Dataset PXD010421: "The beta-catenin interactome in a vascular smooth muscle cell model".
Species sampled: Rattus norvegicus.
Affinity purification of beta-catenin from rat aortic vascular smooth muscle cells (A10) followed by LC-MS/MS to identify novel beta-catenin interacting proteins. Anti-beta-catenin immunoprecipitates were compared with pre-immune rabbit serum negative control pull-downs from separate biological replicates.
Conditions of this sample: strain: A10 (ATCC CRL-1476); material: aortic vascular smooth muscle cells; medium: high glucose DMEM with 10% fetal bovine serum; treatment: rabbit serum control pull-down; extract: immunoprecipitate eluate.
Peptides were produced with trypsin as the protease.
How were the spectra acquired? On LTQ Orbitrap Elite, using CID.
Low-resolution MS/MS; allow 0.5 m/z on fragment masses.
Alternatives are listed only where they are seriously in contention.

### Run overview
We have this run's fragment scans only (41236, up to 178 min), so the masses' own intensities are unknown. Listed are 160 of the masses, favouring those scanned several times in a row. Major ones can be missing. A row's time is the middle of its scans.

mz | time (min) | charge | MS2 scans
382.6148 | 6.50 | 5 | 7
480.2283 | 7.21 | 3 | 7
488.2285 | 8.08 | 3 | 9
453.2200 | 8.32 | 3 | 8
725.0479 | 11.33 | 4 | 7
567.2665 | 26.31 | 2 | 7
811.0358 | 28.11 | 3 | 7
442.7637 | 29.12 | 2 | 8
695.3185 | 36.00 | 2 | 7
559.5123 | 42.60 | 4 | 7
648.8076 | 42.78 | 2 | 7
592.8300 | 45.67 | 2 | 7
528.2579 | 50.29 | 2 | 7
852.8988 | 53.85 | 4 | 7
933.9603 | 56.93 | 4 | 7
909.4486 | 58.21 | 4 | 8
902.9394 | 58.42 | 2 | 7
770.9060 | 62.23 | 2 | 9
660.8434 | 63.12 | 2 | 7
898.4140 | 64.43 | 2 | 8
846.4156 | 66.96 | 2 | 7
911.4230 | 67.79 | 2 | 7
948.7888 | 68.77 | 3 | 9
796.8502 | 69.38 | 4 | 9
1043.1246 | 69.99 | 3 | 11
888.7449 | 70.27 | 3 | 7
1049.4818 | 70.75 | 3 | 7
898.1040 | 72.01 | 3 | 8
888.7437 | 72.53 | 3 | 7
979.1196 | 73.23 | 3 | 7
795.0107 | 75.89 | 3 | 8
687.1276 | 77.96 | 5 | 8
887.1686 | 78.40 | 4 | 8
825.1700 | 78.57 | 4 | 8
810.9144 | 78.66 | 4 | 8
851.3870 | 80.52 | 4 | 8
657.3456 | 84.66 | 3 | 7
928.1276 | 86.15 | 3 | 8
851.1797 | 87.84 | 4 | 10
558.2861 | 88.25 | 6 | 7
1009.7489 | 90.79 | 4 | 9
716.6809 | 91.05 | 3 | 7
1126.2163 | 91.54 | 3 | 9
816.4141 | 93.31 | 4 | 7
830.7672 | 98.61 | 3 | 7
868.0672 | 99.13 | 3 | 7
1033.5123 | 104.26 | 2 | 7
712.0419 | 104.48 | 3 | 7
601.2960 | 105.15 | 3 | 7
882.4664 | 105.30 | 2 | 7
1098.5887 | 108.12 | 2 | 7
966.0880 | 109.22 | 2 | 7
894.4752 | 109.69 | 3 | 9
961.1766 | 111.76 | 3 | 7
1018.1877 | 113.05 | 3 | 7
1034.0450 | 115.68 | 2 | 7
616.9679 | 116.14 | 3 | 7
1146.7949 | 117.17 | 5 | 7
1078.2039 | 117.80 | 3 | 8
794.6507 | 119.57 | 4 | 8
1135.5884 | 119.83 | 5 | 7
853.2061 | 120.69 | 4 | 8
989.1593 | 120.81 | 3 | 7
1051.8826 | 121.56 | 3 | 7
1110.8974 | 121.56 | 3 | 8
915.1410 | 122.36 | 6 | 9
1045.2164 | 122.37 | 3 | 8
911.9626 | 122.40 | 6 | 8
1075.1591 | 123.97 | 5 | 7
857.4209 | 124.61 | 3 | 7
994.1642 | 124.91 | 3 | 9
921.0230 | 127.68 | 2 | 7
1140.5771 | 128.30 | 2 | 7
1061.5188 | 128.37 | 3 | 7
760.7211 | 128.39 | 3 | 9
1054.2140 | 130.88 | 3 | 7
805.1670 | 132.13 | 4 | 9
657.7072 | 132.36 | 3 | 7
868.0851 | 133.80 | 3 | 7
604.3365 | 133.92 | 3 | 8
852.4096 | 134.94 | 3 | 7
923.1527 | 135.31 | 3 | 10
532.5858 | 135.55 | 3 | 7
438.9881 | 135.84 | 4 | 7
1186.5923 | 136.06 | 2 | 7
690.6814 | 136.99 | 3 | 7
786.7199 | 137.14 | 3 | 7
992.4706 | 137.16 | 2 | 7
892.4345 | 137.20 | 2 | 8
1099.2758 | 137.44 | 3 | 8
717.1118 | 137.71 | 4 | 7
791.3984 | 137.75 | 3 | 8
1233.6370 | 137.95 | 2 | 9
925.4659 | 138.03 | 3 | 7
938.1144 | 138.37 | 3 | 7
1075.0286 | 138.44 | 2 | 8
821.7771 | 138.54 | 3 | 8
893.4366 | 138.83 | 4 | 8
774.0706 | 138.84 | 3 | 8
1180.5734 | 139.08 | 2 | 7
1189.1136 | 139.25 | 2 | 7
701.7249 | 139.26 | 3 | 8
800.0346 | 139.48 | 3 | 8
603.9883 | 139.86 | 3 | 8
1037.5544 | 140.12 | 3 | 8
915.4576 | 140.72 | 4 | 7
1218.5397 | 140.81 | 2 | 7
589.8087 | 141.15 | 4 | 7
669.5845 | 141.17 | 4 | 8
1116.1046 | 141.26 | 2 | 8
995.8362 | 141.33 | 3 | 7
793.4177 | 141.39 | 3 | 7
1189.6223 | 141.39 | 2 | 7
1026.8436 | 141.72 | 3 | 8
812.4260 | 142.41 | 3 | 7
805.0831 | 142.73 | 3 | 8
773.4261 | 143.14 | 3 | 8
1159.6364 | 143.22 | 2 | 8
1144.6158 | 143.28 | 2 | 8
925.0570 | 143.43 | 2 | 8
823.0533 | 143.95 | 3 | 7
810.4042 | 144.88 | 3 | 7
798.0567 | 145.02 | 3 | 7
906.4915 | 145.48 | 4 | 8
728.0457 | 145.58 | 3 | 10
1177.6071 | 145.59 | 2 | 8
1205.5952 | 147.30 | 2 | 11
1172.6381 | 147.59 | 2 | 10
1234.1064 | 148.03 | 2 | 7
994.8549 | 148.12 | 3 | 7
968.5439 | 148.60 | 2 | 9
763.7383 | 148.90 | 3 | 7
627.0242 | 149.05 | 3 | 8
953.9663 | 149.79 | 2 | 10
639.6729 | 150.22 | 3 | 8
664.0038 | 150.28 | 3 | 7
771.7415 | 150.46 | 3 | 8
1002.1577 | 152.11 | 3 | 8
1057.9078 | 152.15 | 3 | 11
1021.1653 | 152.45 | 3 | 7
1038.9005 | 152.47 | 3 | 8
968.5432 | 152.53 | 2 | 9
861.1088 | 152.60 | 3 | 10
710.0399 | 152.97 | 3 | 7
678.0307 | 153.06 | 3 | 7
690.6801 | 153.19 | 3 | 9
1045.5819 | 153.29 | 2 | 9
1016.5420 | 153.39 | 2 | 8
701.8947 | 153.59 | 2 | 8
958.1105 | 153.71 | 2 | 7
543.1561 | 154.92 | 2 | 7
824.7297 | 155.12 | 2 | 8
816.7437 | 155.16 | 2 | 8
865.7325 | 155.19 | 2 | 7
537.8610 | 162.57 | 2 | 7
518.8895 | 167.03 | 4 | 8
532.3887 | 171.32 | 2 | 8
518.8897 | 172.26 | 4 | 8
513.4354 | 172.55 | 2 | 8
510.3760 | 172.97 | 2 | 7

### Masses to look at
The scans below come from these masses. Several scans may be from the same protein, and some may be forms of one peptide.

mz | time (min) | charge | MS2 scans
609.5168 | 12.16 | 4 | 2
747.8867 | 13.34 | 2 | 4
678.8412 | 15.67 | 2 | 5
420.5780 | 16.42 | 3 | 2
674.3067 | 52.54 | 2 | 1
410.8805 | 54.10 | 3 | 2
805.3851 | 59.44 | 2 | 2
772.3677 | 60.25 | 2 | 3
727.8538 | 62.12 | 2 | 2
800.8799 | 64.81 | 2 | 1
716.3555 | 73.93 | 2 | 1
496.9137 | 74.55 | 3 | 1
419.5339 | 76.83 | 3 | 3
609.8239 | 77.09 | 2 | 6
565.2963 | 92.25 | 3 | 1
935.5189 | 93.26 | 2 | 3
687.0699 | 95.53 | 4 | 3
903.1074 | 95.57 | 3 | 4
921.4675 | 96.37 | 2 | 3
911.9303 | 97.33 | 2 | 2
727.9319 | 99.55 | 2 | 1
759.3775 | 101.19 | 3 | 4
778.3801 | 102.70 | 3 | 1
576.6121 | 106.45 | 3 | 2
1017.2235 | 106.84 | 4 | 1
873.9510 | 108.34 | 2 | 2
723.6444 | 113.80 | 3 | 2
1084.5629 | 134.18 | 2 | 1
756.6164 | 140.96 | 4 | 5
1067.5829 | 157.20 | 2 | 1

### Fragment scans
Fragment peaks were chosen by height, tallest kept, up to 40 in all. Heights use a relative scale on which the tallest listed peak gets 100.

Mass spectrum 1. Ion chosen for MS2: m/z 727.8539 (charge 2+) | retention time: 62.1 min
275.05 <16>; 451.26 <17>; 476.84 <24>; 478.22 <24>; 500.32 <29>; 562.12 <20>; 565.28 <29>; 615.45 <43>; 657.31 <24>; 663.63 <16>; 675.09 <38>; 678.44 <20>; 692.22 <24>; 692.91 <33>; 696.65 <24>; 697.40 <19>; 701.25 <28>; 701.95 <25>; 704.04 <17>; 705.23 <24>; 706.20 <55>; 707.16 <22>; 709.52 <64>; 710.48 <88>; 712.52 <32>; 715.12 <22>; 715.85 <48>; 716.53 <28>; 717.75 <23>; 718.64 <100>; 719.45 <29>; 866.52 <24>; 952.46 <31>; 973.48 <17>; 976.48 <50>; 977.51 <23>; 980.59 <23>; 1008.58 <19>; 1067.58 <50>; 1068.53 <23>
What each peak is:
y3 +YLR: 451.26
y4 +N: 565.28
y5 +L: 678.44
y7 +ST: 866.52
y8 +N: 980.59
y9 +S: 1067.58
b2 +(cam)-C(cam)G: 275.05
precursor-H2O^2: 718.64
y9 13C: 1068.53
Peptide matches:
- (cam)-C(cam)GLSNSTLNYLR 0.50

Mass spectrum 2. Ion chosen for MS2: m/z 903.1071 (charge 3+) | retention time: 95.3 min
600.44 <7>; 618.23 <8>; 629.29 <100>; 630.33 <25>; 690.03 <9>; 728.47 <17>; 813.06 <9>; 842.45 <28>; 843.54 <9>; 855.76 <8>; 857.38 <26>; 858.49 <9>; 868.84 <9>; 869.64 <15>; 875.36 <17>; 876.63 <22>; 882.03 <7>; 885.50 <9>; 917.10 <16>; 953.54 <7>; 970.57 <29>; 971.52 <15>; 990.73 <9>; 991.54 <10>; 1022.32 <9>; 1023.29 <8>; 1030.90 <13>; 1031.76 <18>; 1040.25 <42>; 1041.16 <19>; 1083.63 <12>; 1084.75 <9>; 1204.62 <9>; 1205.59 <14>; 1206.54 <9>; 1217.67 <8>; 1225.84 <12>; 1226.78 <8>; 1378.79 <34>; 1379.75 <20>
What each peak is:
y5: 629.29
y6 +V: 728.47
y7 +N: 842.45
y8 +Q: 970.57
y9 +I: 1083.63
y15^2: 917.10
y17^2 +PI: 1022.32
y20^2 +PYF: 1225.84
b7: 875.36
b13^2: 813.06
b14^2 +I: 869.64
b16^2 +QN: 990.73
b17^2 +V: 1040.25
y8-NH3: 953.54
y5 13C: 630.33
y7 13C: 843.54
y8 13C: 971.52
y9 13C: 1084.75
Peptide matches:
- EKPYFPIPEDC(cam)TFIQNVPLEDR 0.90

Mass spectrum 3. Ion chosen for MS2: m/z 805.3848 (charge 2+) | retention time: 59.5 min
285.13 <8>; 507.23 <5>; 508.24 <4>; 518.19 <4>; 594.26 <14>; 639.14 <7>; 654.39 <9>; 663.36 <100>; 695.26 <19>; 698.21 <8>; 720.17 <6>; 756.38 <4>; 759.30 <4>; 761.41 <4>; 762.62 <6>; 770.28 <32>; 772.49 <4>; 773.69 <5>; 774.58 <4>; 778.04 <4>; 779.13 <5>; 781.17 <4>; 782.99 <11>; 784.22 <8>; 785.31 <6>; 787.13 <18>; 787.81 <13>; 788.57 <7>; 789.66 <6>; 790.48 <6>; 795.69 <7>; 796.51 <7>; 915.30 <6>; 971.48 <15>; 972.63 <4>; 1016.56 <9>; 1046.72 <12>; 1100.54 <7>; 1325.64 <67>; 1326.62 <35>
What each peak is:
y4: 507.23
y5 +S: 594.26
y6 +T: 695.26
y8 +YL: 971.48
y9 +E: 1100.54
y11 +PQ: 1325.64
y11^2: 663.36
b2 +(cam)-LN: 285.13
b7: 915.30
b8 +T: 1016.56
y11-H2O^2: 654.39
y8 13C: 972.63
y11 13C: 1326.62
Peptide matches:
- (cam)-LNPQEYLTSTAC(cam)R 0.80

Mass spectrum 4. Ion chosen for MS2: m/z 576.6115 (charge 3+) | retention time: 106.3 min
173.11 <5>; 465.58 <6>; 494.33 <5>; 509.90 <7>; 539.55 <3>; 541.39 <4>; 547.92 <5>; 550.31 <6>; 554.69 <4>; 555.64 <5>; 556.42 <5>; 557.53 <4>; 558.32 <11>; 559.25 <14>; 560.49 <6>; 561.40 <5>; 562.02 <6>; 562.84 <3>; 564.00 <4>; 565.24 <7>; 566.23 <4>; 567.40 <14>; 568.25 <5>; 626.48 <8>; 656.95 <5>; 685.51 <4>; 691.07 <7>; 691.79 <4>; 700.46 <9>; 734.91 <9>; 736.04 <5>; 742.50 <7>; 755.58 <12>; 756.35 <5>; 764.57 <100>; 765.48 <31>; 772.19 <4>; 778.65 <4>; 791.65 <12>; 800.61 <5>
What each peak is:
y9^2: 550.31
y12^2 +E(ca)GG: 691.07
y13^2 +F: 764.57
b7: 700.46
b13^2: 734.91
b14^2 +L: 791.65
y13-H2O^2: 755.58
a2: 173.11
Peptide matches:
- SIFEGGATELYYVLK + a calcium ion in place of two protons (+37.947 Da) (site open) 0.40

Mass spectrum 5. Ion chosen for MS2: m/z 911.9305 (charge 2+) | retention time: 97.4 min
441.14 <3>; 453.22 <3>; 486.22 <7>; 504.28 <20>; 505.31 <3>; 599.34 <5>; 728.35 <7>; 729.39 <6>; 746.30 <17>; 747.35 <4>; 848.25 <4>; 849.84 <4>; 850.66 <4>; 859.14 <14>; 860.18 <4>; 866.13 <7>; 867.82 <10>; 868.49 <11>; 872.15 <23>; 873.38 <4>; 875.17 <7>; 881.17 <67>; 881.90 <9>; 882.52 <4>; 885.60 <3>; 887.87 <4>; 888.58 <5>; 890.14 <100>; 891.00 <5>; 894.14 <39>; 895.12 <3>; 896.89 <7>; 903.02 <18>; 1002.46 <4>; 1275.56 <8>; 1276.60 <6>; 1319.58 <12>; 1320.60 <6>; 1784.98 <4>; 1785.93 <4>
What each peak is: no ion series assigned
Peptide matches: not identified

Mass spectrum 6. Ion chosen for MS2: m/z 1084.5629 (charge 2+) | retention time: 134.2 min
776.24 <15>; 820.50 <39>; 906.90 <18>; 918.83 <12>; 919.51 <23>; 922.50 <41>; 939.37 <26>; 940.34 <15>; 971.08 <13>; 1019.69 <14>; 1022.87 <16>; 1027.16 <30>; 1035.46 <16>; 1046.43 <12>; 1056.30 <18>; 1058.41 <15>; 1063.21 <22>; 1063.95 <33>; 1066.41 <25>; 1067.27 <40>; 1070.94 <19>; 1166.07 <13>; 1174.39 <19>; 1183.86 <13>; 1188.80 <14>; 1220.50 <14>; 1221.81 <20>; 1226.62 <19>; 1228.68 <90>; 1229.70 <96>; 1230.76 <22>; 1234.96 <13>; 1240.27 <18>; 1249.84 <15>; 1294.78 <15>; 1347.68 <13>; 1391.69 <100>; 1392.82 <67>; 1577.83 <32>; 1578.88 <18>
What each peak is:
y7: 820.50
y8 +V: 919.51
y11 +PIV: 1228.68
y12 +Y: 1391.69
y13 +W: 1577.83
b6: 776.24
b7 +Y: 939.37
b11: 1347.68
b7 13C: 940.34
y12 13C: 1392.82
y13 13C: 1578.88
Peptide matches:
- LNYAQWYPIVVFLNPDSK as its M+1 isotope 0.50

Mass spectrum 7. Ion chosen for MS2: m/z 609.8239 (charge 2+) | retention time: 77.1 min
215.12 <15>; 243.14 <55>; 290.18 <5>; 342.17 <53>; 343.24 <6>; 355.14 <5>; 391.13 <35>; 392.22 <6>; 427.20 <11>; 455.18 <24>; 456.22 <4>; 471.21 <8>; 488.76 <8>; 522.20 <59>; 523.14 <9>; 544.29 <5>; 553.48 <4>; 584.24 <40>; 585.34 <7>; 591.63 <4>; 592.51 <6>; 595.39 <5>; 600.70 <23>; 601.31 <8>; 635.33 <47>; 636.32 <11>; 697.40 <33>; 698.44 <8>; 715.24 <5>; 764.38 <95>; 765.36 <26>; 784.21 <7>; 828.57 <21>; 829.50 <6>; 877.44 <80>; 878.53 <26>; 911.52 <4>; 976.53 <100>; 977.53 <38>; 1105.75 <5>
What each peak is:
y2 +DR: 290.18
y3 +T: 391.13
y4 +M: 522.20
y5 +I: 635.33
y6 +E: 764.38
y7 +I: 877.44
y8 +V: 976.53
y8^2: 488.76
y9^2 +E: 553.48
b2 +IE: 243.14
b3 +V: 342.17
b4 +I: 455.18
b5 +E: 584.24
b6 +I: 697.40
b7 +M: 828.57
y9-H2O^2: 544.29
b8-H2O: 911.52
a2: 215.12
a4: 427.20
precursor-H2O^2: 600.70
y3 13C: 392.22
b4 13C: 456.22
y4 13C: 523.14
b5 13C: 585.34
y5 13C: 636.32
b6 13C: 698.44
y6 13C: 765.36
b7 13C: 829.50
y7 13C: 878.53
y8 13C: 977.53
Peptide matches:
- IEVIEIMTDR 0.99

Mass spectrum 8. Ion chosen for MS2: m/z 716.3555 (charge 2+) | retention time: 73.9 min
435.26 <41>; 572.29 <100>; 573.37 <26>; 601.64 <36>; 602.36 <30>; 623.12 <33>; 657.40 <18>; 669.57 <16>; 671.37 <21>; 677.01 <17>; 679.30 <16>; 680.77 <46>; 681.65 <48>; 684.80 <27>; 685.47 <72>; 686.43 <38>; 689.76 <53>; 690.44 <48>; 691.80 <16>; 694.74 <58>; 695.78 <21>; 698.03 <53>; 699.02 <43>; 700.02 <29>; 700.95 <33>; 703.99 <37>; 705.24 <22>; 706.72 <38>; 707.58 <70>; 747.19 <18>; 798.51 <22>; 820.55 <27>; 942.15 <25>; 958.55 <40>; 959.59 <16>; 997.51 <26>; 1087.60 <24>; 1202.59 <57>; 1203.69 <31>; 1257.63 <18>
What each peak is:
y3 +FLR: 435.26
y4 +H: 572.29
y5 +L: 685.47
y6 +I: 798.51
y7 +C(cam): 958.55
y8 +E: 1087.60
y9 +D: 1202.59
b6: 747.19
b8 +LH: 997.51
b10 +FL: 1257.63
precursor-H2O^2: 707.58
y4 13C: 573.37
y5 13C: 686.43
y7 13C: 959.59
y9 13C: 1203.69
Peptide matches:
- TQDEC(cam)ILHFLR 0.99

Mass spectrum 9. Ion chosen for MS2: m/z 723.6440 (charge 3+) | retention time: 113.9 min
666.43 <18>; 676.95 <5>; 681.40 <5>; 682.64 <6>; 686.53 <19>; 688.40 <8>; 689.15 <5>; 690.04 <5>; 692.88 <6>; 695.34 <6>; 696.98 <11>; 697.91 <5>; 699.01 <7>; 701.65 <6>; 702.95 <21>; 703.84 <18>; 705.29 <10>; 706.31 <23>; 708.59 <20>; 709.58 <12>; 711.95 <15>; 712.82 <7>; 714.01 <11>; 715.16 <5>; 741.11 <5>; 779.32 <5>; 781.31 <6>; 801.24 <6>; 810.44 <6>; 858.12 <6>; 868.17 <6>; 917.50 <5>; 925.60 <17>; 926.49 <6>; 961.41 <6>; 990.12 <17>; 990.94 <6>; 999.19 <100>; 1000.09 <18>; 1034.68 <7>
What each peak is:
y16^2: 925.60
y17^2 +F: 999.19
a7: 706.31
Peptide matches:
- TAFDDAIAELDTLNEDSYK plus a calcium ion in place of two protons (+37.947 Da), site not determined 0.35

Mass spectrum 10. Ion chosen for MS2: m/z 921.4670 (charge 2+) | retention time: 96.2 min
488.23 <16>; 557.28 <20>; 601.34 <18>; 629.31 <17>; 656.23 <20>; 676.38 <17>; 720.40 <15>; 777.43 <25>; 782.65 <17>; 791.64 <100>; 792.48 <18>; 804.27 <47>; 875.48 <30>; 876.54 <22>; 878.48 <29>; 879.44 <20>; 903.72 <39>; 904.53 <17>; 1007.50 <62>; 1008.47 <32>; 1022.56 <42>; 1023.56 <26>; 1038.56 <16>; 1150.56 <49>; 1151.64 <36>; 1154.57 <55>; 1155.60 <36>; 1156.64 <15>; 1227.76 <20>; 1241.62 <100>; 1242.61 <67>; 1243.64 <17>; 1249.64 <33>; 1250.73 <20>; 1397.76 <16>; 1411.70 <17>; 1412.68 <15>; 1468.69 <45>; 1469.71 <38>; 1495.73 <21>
What each peak is:
y5: 676.38
y6 +T: 777.43
y7 +T: 878.48
y8 +E: 1007.50
y9 +F: 1154.57
y10 +S: 1241.62
y12 +GL: 1411.70
y13 +G: 1468.69
y14^2 +I: 791.64
b5: 488.23
b6 +L: 601.34
y14-H2O^2: 782.65
y7 13C: 879.44
y8 13C: 1008.47
y9 13C: 1155.60
y10 13C: 1242.61
y12 13C: 1412.68
y13 13C: 1469.71
Peptide matches:
- LFIGGLSFETTDE(cam)SLR 0.40
- LFIGGLSFETTD(cam)ESLR 0.35
The peaks do not settle the modification site.

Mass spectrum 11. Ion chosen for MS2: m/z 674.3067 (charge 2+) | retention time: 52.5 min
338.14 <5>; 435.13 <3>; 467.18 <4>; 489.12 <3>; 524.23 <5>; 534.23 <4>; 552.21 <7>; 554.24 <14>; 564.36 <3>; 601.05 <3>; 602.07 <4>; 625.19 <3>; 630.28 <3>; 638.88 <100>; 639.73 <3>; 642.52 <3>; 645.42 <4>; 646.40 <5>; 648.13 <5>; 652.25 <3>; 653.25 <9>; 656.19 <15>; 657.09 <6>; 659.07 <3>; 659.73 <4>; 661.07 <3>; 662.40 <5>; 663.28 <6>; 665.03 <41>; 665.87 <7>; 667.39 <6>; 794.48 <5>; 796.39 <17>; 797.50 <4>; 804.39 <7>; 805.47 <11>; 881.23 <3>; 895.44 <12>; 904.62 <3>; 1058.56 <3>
What each peak is:
y2 +YR: 338.14
y3 +E: 467.18
y4 +S: 554.24
y5 +L: 667.39
y6 +E: 796.39
y7 +V: 895.44
y8 +Y: 1058.56
b5: 552.21
b7 +EL: 794.48
b8 +S: 881.23
b4-H2O: 435.13
b5-H2O: 534.23
b6-H2O: 663.28
a5: 524.23
a6: 653.25
precursor-H2O^2: 665.03
y6 13C: 797.50
Peptide matches:
- SDSYVELSEYR 0.99

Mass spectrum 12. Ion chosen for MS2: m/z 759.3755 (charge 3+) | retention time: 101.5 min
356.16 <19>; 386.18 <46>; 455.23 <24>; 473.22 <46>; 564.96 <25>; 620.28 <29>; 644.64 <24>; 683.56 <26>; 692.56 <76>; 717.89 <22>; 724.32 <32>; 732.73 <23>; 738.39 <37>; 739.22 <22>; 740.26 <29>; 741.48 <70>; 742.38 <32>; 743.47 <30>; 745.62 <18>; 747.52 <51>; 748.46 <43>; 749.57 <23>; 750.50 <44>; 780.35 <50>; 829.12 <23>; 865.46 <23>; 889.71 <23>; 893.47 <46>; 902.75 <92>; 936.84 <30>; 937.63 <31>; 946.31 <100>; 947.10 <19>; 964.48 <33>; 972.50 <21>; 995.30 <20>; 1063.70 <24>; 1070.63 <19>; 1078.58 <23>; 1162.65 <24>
What each peak is:
y3 +PNR: 386.18
y4 +S: 473.22
y5 +F: 620.28
y6 +C(cam): 780.35
y7 +L: 893.47
y8 +A: 964.48
y9 +N: 1078.58
b9: 972.50
b13^2: 692.56
b15^2 +LC(cam): 829.12
b16^2 +F: 902.75
b17^2 +S: 946.31
y4-H2O: 455.23
b13-H2O^2: 683.56
Peptide matches:
- HLYTLDGGDIINALC(cam)FSPNR 0.99

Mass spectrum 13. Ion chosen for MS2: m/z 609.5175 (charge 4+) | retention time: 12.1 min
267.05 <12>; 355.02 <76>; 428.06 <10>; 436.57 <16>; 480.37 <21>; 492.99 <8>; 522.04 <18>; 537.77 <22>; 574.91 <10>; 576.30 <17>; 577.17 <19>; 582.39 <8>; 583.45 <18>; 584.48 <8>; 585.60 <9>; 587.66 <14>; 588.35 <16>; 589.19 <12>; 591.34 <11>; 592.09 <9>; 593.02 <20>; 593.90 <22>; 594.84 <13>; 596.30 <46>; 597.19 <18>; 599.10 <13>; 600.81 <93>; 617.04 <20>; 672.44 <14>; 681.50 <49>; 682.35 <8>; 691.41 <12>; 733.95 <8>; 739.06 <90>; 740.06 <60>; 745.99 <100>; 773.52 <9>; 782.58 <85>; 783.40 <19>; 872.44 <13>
What each peak is:
y5: 576.30
y6 +D: 691.41
y10^2: 588.35
y11^2 +G: 617.04
y12^2 +E: 681.50
y13^2 +D: 739.06
y13^3: 492.99
y14^2 +S: 782.58
y20^3: 745.99
b8: 872.44
b9^2 +S: 480.37
b10^2 +D: 537.77
Peptide matches:
- AENKGENESDEGDKIQDGENEK 0.90

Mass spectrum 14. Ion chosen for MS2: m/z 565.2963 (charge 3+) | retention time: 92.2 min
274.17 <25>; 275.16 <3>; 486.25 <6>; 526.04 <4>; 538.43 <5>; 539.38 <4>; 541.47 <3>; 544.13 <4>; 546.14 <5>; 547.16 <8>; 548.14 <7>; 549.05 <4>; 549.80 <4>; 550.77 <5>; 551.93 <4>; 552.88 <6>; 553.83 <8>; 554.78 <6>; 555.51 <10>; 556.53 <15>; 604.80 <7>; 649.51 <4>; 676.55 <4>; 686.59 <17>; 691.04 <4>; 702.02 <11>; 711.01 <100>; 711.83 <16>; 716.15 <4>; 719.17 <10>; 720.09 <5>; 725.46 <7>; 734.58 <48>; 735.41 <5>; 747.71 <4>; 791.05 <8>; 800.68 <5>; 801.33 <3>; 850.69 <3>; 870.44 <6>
What each peak is:
y2 +VR: 274.17
y4 +PD: 486.25
y10^2: 550.77
y12^2 +E(k)I: 691.04
y13^2 +S: 734.58
y14^2 +I: 791.05
b10^2: 555.51
b11^2 +V: 604.80
b13^2 +PD: 711.01
b13-H2O^2: 702.02
Peptide matches:
- LISEILSESVVPDVR, carrying a potassium ion in place of a proton (+37.956 Da) at an undetermined site 0.40

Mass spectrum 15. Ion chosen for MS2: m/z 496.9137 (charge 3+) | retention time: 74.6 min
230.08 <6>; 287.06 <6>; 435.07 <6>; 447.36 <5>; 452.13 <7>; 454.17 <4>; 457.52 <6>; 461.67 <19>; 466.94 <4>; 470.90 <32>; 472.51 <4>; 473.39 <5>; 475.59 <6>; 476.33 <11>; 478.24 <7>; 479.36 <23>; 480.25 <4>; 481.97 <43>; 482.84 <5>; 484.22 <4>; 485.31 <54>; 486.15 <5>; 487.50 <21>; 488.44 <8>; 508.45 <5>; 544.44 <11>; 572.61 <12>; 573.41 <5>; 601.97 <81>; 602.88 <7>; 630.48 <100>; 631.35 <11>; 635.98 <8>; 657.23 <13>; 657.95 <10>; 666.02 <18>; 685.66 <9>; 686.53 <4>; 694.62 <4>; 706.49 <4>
What each peak is:
y4: 572.61
y5 +L: 685.66
y8^2 +EC(cam)I: 544.44
y9^2 +D: 601.97
y10^2 +Q: 666.02
b10^2: 657.95
y4 13C: 573.41
y5 13C: 686.53
Peptide matches:
- (cam)-TQDEC(cam)ILHFLR 0.30
- TQD(cam)EC(cam)ILHFLR 0.30
- TQDE(cam)C(cam)ILHFLR 0.05
The peaks do not settle the modification site.

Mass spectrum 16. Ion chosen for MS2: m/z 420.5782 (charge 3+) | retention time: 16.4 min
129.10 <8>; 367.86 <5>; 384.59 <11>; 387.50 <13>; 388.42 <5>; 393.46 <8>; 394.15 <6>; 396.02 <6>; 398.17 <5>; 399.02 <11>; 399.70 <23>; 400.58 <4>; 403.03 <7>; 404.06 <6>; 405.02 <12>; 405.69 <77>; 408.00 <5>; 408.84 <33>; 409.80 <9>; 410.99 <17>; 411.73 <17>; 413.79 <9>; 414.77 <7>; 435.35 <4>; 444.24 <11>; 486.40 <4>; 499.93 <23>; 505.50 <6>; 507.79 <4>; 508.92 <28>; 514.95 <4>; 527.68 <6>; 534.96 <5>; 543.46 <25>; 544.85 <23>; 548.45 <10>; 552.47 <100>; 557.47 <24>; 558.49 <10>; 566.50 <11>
What each peak is:
y7^2: 444.24
y8^2 +E: 508.92
y9^2 +S: 552.47
b4: 486.40
b9^2: 557.47
b9-H2O^2: 548.45
Peptide matches:
- (cam)-VSELKEELKK 0.85

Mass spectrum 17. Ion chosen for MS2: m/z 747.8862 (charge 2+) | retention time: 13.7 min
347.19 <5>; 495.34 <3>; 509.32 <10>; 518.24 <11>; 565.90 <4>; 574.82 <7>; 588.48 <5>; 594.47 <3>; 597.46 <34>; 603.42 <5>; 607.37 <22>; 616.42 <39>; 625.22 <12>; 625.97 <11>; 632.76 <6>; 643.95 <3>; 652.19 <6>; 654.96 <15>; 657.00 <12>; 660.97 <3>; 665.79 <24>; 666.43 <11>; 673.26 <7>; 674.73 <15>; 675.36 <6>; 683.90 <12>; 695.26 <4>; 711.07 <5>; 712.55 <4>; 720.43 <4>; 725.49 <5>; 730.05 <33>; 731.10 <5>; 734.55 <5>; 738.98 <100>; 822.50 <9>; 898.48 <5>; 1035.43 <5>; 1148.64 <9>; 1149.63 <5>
What each peak is:
y3 +TVK: 347.19
y7: 725.49
y8 +P: 822.50
y12^2: 654.96
b5: 673.26
b8 +PGA: 898.48
b9 +H: 1035.43
b9^2: 518.24
b10 +L: 1148.64
b10^2: 574.82
b11^2 +T: 625.22
b9-H2O^2: 509.32
b11-H2O^2: 616.42
b12-H2O^2: 665.79
y5 or y11^2: 597.46
precursor-H2O^2: 738.98
b10 13C: 1149.63
Peptide matches:
- (cam)-EDSQRPGAHLTVK 0.65
- E(cam)DSQRPGAHLTVK 0.05
The peaks do not settle the modification site.

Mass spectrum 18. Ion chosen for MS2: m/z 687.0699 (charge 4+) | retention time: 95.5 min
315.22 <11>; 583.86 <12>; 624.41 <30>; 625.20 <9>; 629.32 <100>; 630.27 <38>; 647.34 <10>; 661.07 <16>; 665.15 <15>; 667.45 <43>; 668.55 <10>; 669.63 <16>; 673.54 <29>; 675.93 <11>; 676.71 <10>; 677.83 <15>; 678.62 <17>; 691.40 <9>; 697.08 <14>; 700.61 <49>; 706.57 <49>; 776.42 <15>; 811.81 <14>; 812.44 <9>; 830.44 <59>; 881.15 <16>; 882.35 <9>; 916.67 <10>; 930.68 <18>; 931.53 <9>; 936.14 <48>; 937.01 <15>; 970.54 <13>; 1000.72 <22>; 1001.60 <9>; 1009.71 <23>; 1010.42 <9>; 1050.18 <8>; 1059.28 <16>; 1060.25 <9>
What each peak is:
y5: 629.32
y5^2: 315.22
y8 +QNV: 970.54
y15^2: 936.14
b5: 665.15
b16^2: 1009.71
b17^2 +V: 1059.28
b5-H2O: 647.34
b17-H2O^2: 1050.18
y5 13C: 630.27
Peptide matches:
- EKPYFPIPEDC(cam)TFIQNVPLEDR + a calcium ion in place of two protons (+37.947 Da) (site open) 0.40

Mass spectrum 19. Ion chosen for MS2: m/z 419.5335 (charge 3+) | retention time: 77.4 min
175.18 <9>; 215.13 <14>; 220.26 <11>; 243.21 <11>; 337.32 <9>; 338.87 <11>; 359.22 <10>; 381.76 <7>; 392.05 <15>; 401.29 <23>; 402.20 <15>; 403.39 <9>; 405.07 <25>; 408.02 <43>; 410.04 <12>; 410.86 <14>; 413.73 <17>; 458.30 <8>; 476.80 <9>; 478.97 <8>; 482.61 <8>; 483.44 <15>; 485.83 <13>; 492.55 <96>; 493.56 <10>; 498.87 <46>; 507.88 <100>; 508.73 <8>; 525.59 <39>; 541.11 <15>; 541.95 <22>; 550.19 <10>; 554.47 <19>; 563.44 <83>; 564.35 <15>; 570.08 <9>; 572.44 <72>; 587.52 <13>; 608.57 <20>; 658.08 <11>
Relative to scan 7, the neutral mass is about 37.95 Da heavier. The peaks in common include that scan's b2. Moved by the same mass, divided by the ion's charge: scan 7's y8^2 to 507.88, y9^2 to 572.44.
What each peak is:
y1 +R: 175.18
y5^2: 337.32
y7^2 +IE: 458.30
y8^2 +V: 507.88
y9^2 +E: 572.44
b2 +IE: 243.21
b9^2: 541.95
a2 or y3^2: 215.13
precursor-H2O^3: 413.73
Peptide matches:
- IEVIEIMTDR plus a calcium ion in place of two protons (+37.947 Da), site not determined 0.90

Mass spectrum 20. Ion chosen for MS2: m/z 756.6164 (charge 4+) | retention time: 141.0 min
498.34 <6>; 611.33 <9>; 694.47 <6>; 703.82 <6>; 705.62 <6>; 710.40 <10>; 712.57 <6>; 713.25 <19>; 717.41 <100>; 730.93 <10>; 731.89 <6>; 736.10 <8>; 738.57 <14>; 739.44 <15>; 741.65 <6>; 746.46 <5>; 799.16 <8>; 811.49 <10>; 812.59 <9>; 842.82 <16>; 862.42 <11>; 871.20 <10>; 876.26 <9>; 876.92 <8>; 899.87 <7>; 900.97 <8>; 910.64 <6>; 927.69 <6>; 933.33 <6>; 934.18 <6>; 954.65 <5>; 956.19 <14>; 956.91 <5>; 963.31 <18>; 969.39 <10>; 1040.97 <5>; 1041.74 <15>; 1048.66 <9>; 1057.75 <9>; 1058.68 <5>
What each peak is:
y4: 498.34
y5 +I: 611.33
y6 +V: 710.40
y7 +T: 811.49
y8 +V: 910.64
y17^2: 933.33
y18^2 +A: 969.39
b8: 713.25
b17^2: 799.16
b22^2: 1057.75
b22-H2O^2: 1048.66
Peptide matches:
- TGPAATTLSDTAAAESLVDSSEVTVIGFFK plus a calcium ion in place of two protons (+37.947 Da), site not determined 0.40

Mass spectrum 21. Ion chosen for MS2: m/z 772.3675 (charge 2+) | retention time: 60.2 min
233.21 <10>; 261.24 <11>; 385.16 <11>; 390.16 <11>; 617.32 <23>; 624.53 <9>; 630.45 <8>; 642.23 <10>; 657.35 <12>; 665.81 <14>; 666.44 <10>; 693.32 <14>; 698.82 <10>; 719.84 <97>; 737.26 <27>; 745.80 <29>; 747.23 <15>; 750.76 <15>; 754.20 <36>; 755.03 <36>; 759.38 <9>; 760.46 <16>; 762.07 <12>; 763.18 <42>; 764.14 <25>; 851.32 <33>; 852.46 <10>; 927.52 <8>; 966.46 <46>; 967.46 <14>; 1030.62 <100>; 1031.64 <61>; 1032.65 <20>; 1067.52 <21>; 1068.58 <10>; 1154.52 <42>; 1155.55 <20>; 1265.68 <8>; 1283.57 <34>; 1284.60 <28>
What each peak is:
y5: 617.32
y7 +SF: 851.32
y8 +D: 966.46
y9 +T: 1067.52
y10 +S: 1154.52
y11 +E: 1283.57
y11^2: 642.23
y12^2 +L: 698.82
b2 +FL: 261.24
b3 +E: 390.16
b6 +STD: 693.32
b8 +SF: 927.52
a2: 233.21
precursor-H2O^2: 763.18
y7 13C: 852.46
y8 13C: 967.46
y9 13C: 1068.58
Peptide matches:
- FLESTDSFNNELK 0.99

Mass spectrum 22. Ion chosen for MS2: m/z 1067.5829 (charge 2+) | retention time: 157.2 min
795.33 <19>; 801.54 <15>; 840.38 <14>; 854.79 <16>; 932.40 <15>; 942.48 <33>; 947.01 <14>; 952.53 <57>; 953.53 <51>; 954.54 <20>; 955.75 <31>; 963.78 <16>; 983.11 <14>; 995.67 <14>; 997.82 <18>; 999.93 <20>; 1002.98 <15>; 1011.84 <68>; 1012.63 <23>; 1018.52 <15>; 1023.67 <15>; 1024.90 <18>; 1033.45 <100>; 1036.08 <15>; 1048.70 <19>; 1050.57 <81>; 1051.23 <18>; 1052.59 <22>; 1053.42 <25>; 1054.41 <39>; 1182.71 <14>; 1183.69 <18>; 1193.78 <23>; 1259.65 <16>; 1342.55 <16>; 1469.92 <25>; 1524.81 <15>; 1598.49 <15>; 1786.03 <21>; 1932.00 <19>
What each peak is:
y10: 1182.71
y17^2: 932.40
b9: 952.53
b11 +LQ: 1193.78
b10-NH3: 1048.70
Peptide matches:
- (cam)-TLAGLVVQLLQFQEDAFGK 0.25

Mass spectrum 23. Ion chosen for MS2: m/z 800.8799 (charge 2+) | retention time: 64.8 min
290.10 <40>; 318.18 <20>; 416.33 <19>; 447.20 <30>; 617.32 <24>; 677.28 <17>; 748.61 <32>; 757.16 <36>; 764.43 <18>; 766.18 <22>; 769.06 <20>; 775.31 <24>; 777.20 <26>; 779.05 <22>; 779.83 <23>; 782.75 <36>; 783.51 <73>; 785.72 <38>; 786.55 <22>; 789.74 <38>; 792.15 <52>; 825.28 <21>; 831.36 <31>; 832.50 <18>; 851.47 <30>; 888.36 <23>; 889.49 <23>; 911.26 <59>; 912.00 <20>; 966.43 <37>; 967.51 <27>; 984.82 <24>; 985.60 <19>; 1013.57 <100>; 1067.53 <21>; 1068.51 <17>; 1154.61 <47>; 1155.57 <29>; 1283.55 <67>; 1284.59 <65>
Compared with scan 21, this peptide measures about 57.02 Da heavier. Shared peaks include scan 21's y7, y8, y9, y10 and y11. Shifted by that mass: that scan's b2 to 318.18, b3 to 447.20.
What each peak is:
y6: 764.43
y7 +S: 851.47
y8 +D: 966.43
y9 +T: 1067.53
y10 +S: 1154.61
y11 +E: 1283.55
b2 +(cam)-FL: 318.18
b3 +E: 447.20
a2: 290.10
y5 or b5-H2O: 617.32
precursor-H2O^2: 792.15
y8 13C: 967.51
y9 13C: 1068.51
y10 13C: 1155.57
y11 13C: 1284.59
Peptide matches:
- (cam)-FLESTDSFNNELK 0.65

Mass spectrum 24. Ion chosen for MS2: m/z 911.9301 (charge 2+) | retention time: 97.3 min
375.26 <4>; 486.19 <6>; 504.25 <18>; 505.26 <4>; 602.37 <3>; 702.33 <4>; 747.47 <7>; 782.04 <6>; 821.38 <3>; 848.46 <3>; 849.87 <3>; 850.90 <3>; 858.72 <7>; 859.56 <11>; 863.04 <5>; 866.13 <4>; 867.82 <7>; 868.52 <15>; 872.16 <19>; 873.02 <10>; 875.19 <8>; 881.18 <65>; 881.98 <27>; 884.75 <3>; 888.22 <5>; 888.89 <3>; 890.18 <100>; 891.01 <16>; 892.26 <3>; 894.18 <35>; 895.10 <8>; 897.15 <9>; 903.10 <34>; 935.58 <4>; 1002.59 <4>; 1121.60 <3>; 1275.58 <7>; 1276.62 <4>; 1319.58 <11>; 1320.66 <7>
What each peak is: no ion series assigned
Peptide matches: no peptide assigned

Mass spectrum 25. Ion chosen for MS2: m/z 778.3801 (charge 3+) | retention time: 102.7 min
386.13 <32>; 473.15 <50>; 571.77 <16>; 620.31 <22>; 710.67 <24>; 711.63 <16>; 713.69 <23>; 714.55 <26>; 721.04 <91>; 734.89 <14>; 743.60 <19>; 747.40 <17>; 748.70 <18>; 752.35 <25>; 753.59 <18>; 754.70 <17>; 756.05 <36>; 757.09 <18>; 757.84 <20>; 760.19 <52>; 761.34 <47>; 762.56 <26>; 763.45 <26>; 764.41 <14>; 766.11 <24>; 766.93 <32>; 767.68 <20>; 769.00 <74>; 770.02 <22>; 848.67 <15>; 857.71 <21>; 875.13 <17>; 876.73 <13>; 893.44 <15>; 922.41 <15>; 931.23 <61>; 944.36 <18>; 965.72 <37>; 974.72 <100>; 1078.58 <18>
What each peak is:
y3 +PNR: 386.13
y4 +S: 473.15
y5 +F: 620.31
y7 +LC(cam): 893.44
y9 +NA: 1078.58
y12^2 +DII: 710.67
y14^2 +GG: 767.68
b10^2: 571.77
b13^2 +INA: 721.04
b15^2 +LC(cam): 857.71
b16^2 +F: 931.23
b17^2 +S: 974.72
Peptide matches:
- (cam)-HLYTLDGGDIINALC(cam)FSPNR 0.35

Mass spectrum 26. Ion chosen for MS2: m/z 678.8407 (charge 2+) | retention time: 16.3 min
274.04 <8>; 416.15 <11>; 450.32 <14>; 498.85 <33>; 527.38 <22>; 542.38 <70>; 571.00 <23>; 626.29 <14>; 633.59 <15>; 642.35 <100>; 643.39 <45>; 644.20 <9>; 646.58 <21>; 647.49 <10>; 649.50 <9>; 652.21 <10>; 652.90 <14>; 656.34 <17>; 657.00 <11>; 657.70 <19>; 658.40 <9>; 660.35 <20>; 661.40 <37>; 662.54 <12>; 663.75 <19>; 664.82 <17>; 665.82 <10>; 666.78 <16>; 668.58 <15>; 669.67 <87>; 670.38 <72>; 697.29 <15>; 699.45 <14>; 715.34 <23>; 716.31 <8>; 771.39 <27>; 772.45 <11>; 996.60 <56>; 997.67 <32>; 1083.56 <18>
What each peak is:
y3 +QLR: 416.15
y5 +PE: 642.35
y6 +E: 771.39
y7^2 +K: 450.32
y8 +P: 996.60
y8^2: 498.85
y9 +S: 1083.56
y9^2: 542.38
b2 +(cam)-SE: 274.04
b6: 715.34
y4-H2O: 527.38
b6-H2O: 697.29
precursor-H2O^2: 669.67
y5 13C: 643.39
b6 13C: 716.31
y6 13C: 772.45
y8 13C: 997.67
Peptide matches:
- (cam)-SESPKEPEQLR 0.50
- SE(cam)SPKEPEQLR 0.25
The peaks do not settle the modification site.

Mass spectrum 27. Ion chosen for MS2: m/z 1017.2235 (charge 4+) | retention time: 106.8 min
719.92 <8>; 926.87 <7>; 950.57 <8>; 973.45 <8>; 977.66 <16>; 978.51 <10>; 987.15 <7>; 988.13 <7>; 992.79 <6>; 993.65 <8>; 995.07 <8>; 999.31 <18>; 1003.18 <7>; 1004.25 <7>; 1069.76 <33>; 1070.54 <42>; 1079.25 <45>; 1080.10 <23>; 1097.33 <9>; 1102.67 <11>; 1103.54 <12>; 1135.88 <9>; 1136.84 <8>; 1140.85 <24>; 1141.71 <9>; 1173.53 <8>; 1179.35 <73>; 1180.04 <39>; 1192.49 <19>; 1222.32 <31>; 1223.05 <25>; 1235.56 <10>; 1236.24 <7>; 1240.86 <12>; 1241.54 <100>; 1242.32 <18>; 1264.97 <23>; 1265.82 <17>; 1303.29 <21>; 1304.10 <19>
What each peak is:
y17^2: 1079.25
y17^3: 719.92
y18^2 +I: 1135.88
y19^2 +I: 1192.49
y26^3: 1069.76
y27^3 +V: 1102.67
y28^3 +N: 1140.85
y29^3 +D: 1179.35
y30^3 +E: 1222.32
y32^3 +AG: 1264.97
y33^3 +D: 1303.29
Peptide matches:
- SADAGEDNVTEQTNHIIIPSYASWFDYNC(cam)IHVIER as its M+1 isotope 0.75
- SADAGEDNVTEQTNHIIIPSYASWFDYN(deam)C(cam)IHVIER 0.05
A deamidated peptide is hard to tell from a heavier isotope of the unmodified one.

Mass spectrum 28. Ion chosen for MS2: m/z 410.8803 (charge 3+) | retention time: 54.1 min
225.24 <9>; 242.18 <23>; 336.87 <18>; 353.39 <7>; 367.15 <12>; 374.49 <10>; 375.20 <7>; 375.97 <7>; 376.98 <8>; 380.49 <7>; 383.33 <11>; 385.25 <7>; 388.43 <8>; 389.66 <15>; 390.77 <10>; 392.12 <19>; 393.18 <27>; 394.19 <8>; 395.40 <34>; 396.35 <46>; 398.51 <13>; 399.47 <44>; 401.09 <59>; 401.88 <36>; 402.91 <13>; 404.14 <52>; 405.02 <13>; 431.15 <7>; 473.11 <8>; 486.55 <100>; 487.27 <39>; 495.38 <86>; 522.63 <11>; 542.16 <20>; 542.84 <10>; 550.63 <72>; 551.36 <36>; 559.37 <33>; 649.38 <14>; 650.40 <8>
What each peak is:
y8^2: 495.38
b2 +KI: 242.18
b2-NH3 or y5^3: 225.24
y5^2 or b6^2: 336.87
b9^2 or y9-H2O^2: 542.84
y4 or b5: 559.37
Peptide matches:
- KIIM(ox)GLDKMK and a calcium ion in place of two protons (+37.947 Da), position not fixed by the fragments 0.85

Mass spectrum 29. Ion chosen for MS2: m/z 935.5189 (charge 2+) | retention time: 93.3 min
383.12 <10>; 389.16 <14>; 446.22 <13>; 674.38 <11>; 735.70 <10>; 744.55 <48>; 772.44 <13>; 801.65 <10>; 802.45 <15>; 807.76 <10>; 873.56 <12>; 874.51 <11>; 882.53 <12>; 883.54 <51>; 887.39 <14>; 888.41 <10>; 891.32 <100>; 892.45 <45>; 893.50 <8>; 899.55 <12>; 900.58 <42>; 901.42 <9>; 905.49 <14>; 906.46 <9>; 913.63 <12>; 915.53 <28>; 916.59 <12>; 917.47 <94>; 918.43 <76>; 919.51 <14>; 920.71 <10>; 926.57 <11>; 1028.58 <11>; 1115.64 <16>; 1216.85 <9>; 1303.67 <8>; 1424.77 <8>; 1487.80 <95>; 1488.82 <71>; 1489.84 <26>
What each peak is:
y3 +LTR: 389.16
y4 +G: 446.22
y6 +LD: 674.38
y7 +Q: 802.45
y8 +L: 915.53
y9 +I: 1028.58
y10 +S: 1115.64
y11 +T: 1216.85
y12 +S: 1303.67
y14 +PS: 1487.80
y14^2: 744.55
b4: 383.12
b14: 1424.77
precursor-H2O^2: 926.57
y8 13C: 916.59
y14 13C: 1488.82
Peptide matches:
- APTLPSSTSILQLDGLTR 0.99

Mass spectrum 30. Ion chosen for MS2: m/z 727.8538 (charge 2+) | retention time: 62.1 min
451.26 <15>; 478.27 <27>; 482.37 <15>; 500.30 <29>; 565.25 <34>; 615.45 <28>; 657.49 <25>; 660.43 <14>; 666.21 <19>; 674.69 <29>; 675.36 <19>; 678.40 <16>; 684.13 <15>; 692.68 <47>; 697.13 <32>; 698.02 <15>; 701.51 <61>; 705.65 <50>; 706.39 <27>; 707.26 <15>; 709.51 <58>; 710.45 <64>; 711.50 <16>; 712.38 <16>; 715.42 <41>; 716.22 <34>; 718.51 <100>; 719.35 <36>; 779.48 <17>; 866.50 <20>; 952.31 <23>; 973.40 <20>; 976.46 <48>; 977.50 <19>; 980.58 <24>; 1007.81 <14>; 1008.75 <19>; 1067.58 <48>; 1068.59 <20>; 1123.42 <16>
What each peak is:
y3 +YLR: 451.26
y4 +N: 565.25
y5 +L: 678.40
y6 +T: 779.48
y7 +S: 866.50
y8 +N: 980.58
y9 +S: 1067.58
y5-H2O: 660.43
precursor-H2O^2: 718.51
y9 13C: 1068.59
Peptide matches:
- (cam)-C(cam)GLSNSTLNYLR 0.50

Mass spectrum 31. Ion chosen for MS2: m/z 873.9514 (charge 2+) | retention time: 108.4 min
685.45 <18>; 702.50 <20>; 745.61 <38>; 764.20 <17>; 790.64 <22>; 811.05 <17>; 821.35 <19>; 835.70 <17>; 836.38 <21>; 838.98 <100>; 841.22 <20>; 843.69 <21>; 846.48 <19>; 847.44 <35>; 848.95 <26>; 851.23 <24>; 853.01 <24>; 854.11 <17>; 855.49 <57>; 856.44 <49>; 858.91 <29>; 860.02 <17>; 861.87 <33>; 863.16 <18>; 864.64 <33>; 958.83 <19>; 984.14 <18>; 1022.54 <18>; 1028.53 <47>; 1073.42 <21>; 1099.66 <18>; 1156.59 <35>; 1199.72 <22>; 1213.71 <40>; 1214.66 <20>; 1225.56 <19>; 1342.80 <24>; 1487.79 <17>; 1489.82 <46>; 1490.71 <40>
What each peak is: no ion series assigned
Peptide matches: no peptide assigned

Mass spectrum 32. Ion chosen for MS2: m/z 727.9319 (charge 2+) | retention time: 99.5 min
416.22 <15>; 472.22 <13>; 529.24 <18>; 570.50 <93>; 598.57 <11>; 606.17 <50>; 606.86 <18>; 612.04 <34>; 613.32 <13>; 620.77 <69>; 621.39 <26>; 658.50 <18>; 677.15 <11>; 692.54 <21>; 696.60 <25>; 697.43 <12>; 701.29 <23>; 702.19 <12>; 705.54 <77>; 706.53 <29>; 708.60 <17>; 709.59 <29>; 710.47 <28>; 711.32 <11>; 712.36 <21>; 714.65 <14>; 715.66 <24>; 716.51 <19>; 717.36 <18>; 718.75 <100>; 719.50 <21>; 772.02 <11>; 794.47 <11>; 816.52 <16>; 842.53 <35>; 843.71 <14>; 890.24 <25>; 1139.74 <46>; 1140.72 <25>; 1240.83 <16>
What each peak is:
y3 +QLR: 416.22
y4 +L: 529.24
y5 +E: 658.50
y7 +LA: 842.53
y10 +PSI: 1139.74
y10^2: 570.50
y11 +T: 1240.83
y11^2: 620.77
b6: 613.32
y6-NH3: 712.36
y11-H2O^2: 612.04
b7-H2O: 708.60
a5: 472.22
precursor-H2O^2: 718.75
y7 13C: 843.71
y10 13C: 1140.72
Peptide matches:
- TLTPSILAELQLR 0.99

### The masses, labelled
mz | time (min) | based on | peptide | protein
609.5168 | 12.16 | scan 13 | AENKGENESDEGDKIQDGENEK | Smarcc1
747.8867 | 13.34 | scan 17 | (cam)-EDSQRPGAHLTVK (uncertain) | Hnrnpa1, if the peptide is right
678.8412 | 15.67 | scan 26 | (cam)-SESPKEPEQLR (uncertain) | Hnrnpa1, if the peptide is right
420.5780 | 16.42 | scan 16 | (cam)-VSELKEELKK | Hnrnpu
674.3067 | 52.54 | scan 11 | SDSYVELSEYR | Ncbp2
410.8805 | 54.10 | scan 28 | KIIM(ox)GLDKMK with a calcium ion in place of two protons (+37.947 Da); the site is not settled | Ncbp2
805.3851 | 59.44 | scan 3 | (cam)-LNPQEYLTSTAC(cam)R (uncertain) | Smarcc1, if the peptide is right
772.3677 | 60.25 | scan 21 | FLESTDSFNNELK | Smarce1
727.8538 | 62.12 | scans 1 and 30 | (cam)-C(cam)GLSNSTLNYLR (uncertain) | Ldb1, if the peptide is right
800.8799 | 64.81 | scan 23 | (cam)-FLESTDSFNNELK (uncertain) | Smarce1, if the peptide is right
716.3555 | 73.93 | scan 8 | TQDEC(cam)ILHFLR | Smarcc1
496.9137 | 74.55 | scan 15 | (cam)-TQDEC(cam)ILHFLR (only a guess) | Smarcc1, if the peptide is right
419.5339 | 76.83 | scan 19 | IEVIEIMTDR, carrying a calcium ion in place of two protons (+37.947 Da) at an undetermined site | Hnrnpa1
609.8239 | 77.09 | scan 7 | IEVIEIMTDR | Hnrnpa1
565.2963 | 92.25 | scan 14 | LISEILSESVVPDVR and a potassium ion in place of a proton (+37.956 Da), position not fixed by the fragments (only a guess) | Smarce1, if the peptide is right
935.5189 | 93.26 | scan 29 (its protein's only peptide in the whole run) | APTLPSSTSILQLDGLTR | Med16 (rests on one peptide)
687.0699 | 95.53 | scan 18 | EKPYFPIPEDC(cam)TFIQNVPLEDR, carrying a calcium ion in place of two protons (+37.947 Da) at an undetermined site (only a guess) | Hnrnpu, if the peptide is right
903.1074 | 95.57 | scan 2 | EKPYFPIPEDC(cam)TFIQNVPLEDR | Hnrnpu
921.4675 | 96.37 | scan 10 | LFIGGLSFETTDE(cam)SLR (only a guess) | Hnrnpa1, if the peptide is right
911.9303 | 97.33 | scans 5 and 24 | unknown | -
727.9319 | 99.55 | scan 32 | TLTPSILAELQLR | Htra2
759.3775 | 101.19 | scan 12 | HLYTLDGGDIINALC(cam)FSPNR | Rack1
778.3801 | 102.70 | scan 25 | (cam)-HLYTLDGGDIINALC(cam)FSPNR (only a guess) | Rack1, if the peptide is right
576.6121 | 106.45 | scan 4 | SIFEGGATELYYVLK + a calcium ion in place of two protons (+37.947 Da) (site open) (only a guess) | Ldb1, if the peptide is right
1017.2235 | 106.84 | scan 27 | SADAGEDNVTEQTNHIIIPSYASWFDYNC(cam)IHVIER as its M+1 isotope (uncertain) | Smarcc1
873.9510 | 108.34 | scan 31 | unknown | -
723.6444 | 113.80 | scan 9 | TAFDDAIAELDTLNEDSYK + a calcium ion in place of two protons (+37.947 Da) (site open) (only a guess) | Ywhag, if the peptide is right
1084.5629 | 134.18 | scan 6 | LNYAQWYPIVVFLNPDSK as its M+1 isotope (uncertain) | Tjp1, if the peptide is right
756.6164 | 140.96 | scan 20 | TGPAATTLSDTAAAESLVDSSEVTVIGFFK plus a calcium ion in place of two protons (+37.947 Da), site not determined (only a guess) | P4hb, if the peptide is right
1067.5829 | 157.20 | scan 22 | (cam)-TLAGLVVQLLQFQEDAFGK (only a guess) | Smarcc1, if the peptide is right

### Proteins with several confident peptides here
- Scans 2 and 16: 2 peptides of Heterogeneous nuclear ribonucleoprotein U (Hnrnpu, Q6IMY8). These scans cover residues 13-22 and 437-458 of its 798 residues. Scan 18 may belong here too.
- Scans 8, 13 and 27: 3 peptides of SWI/SNF related, matrix associated, actin dependent regulator of chromatin, subfamily c, member 1 (Predicted), isoform CRA_a (Smarcc1, A6I3D4). These scans cover residues 433-467, 652-662 and 792-813 of its 1102 residues. Scans 3, 15 and 22 may belong here too.
- Scans 11 and 28: 2 peptides of Nuclear cap-binding protein subunit 2 (Ncbp2, B1WC40). These scans cover residues 11-21 and 68-77 of its 156 residues.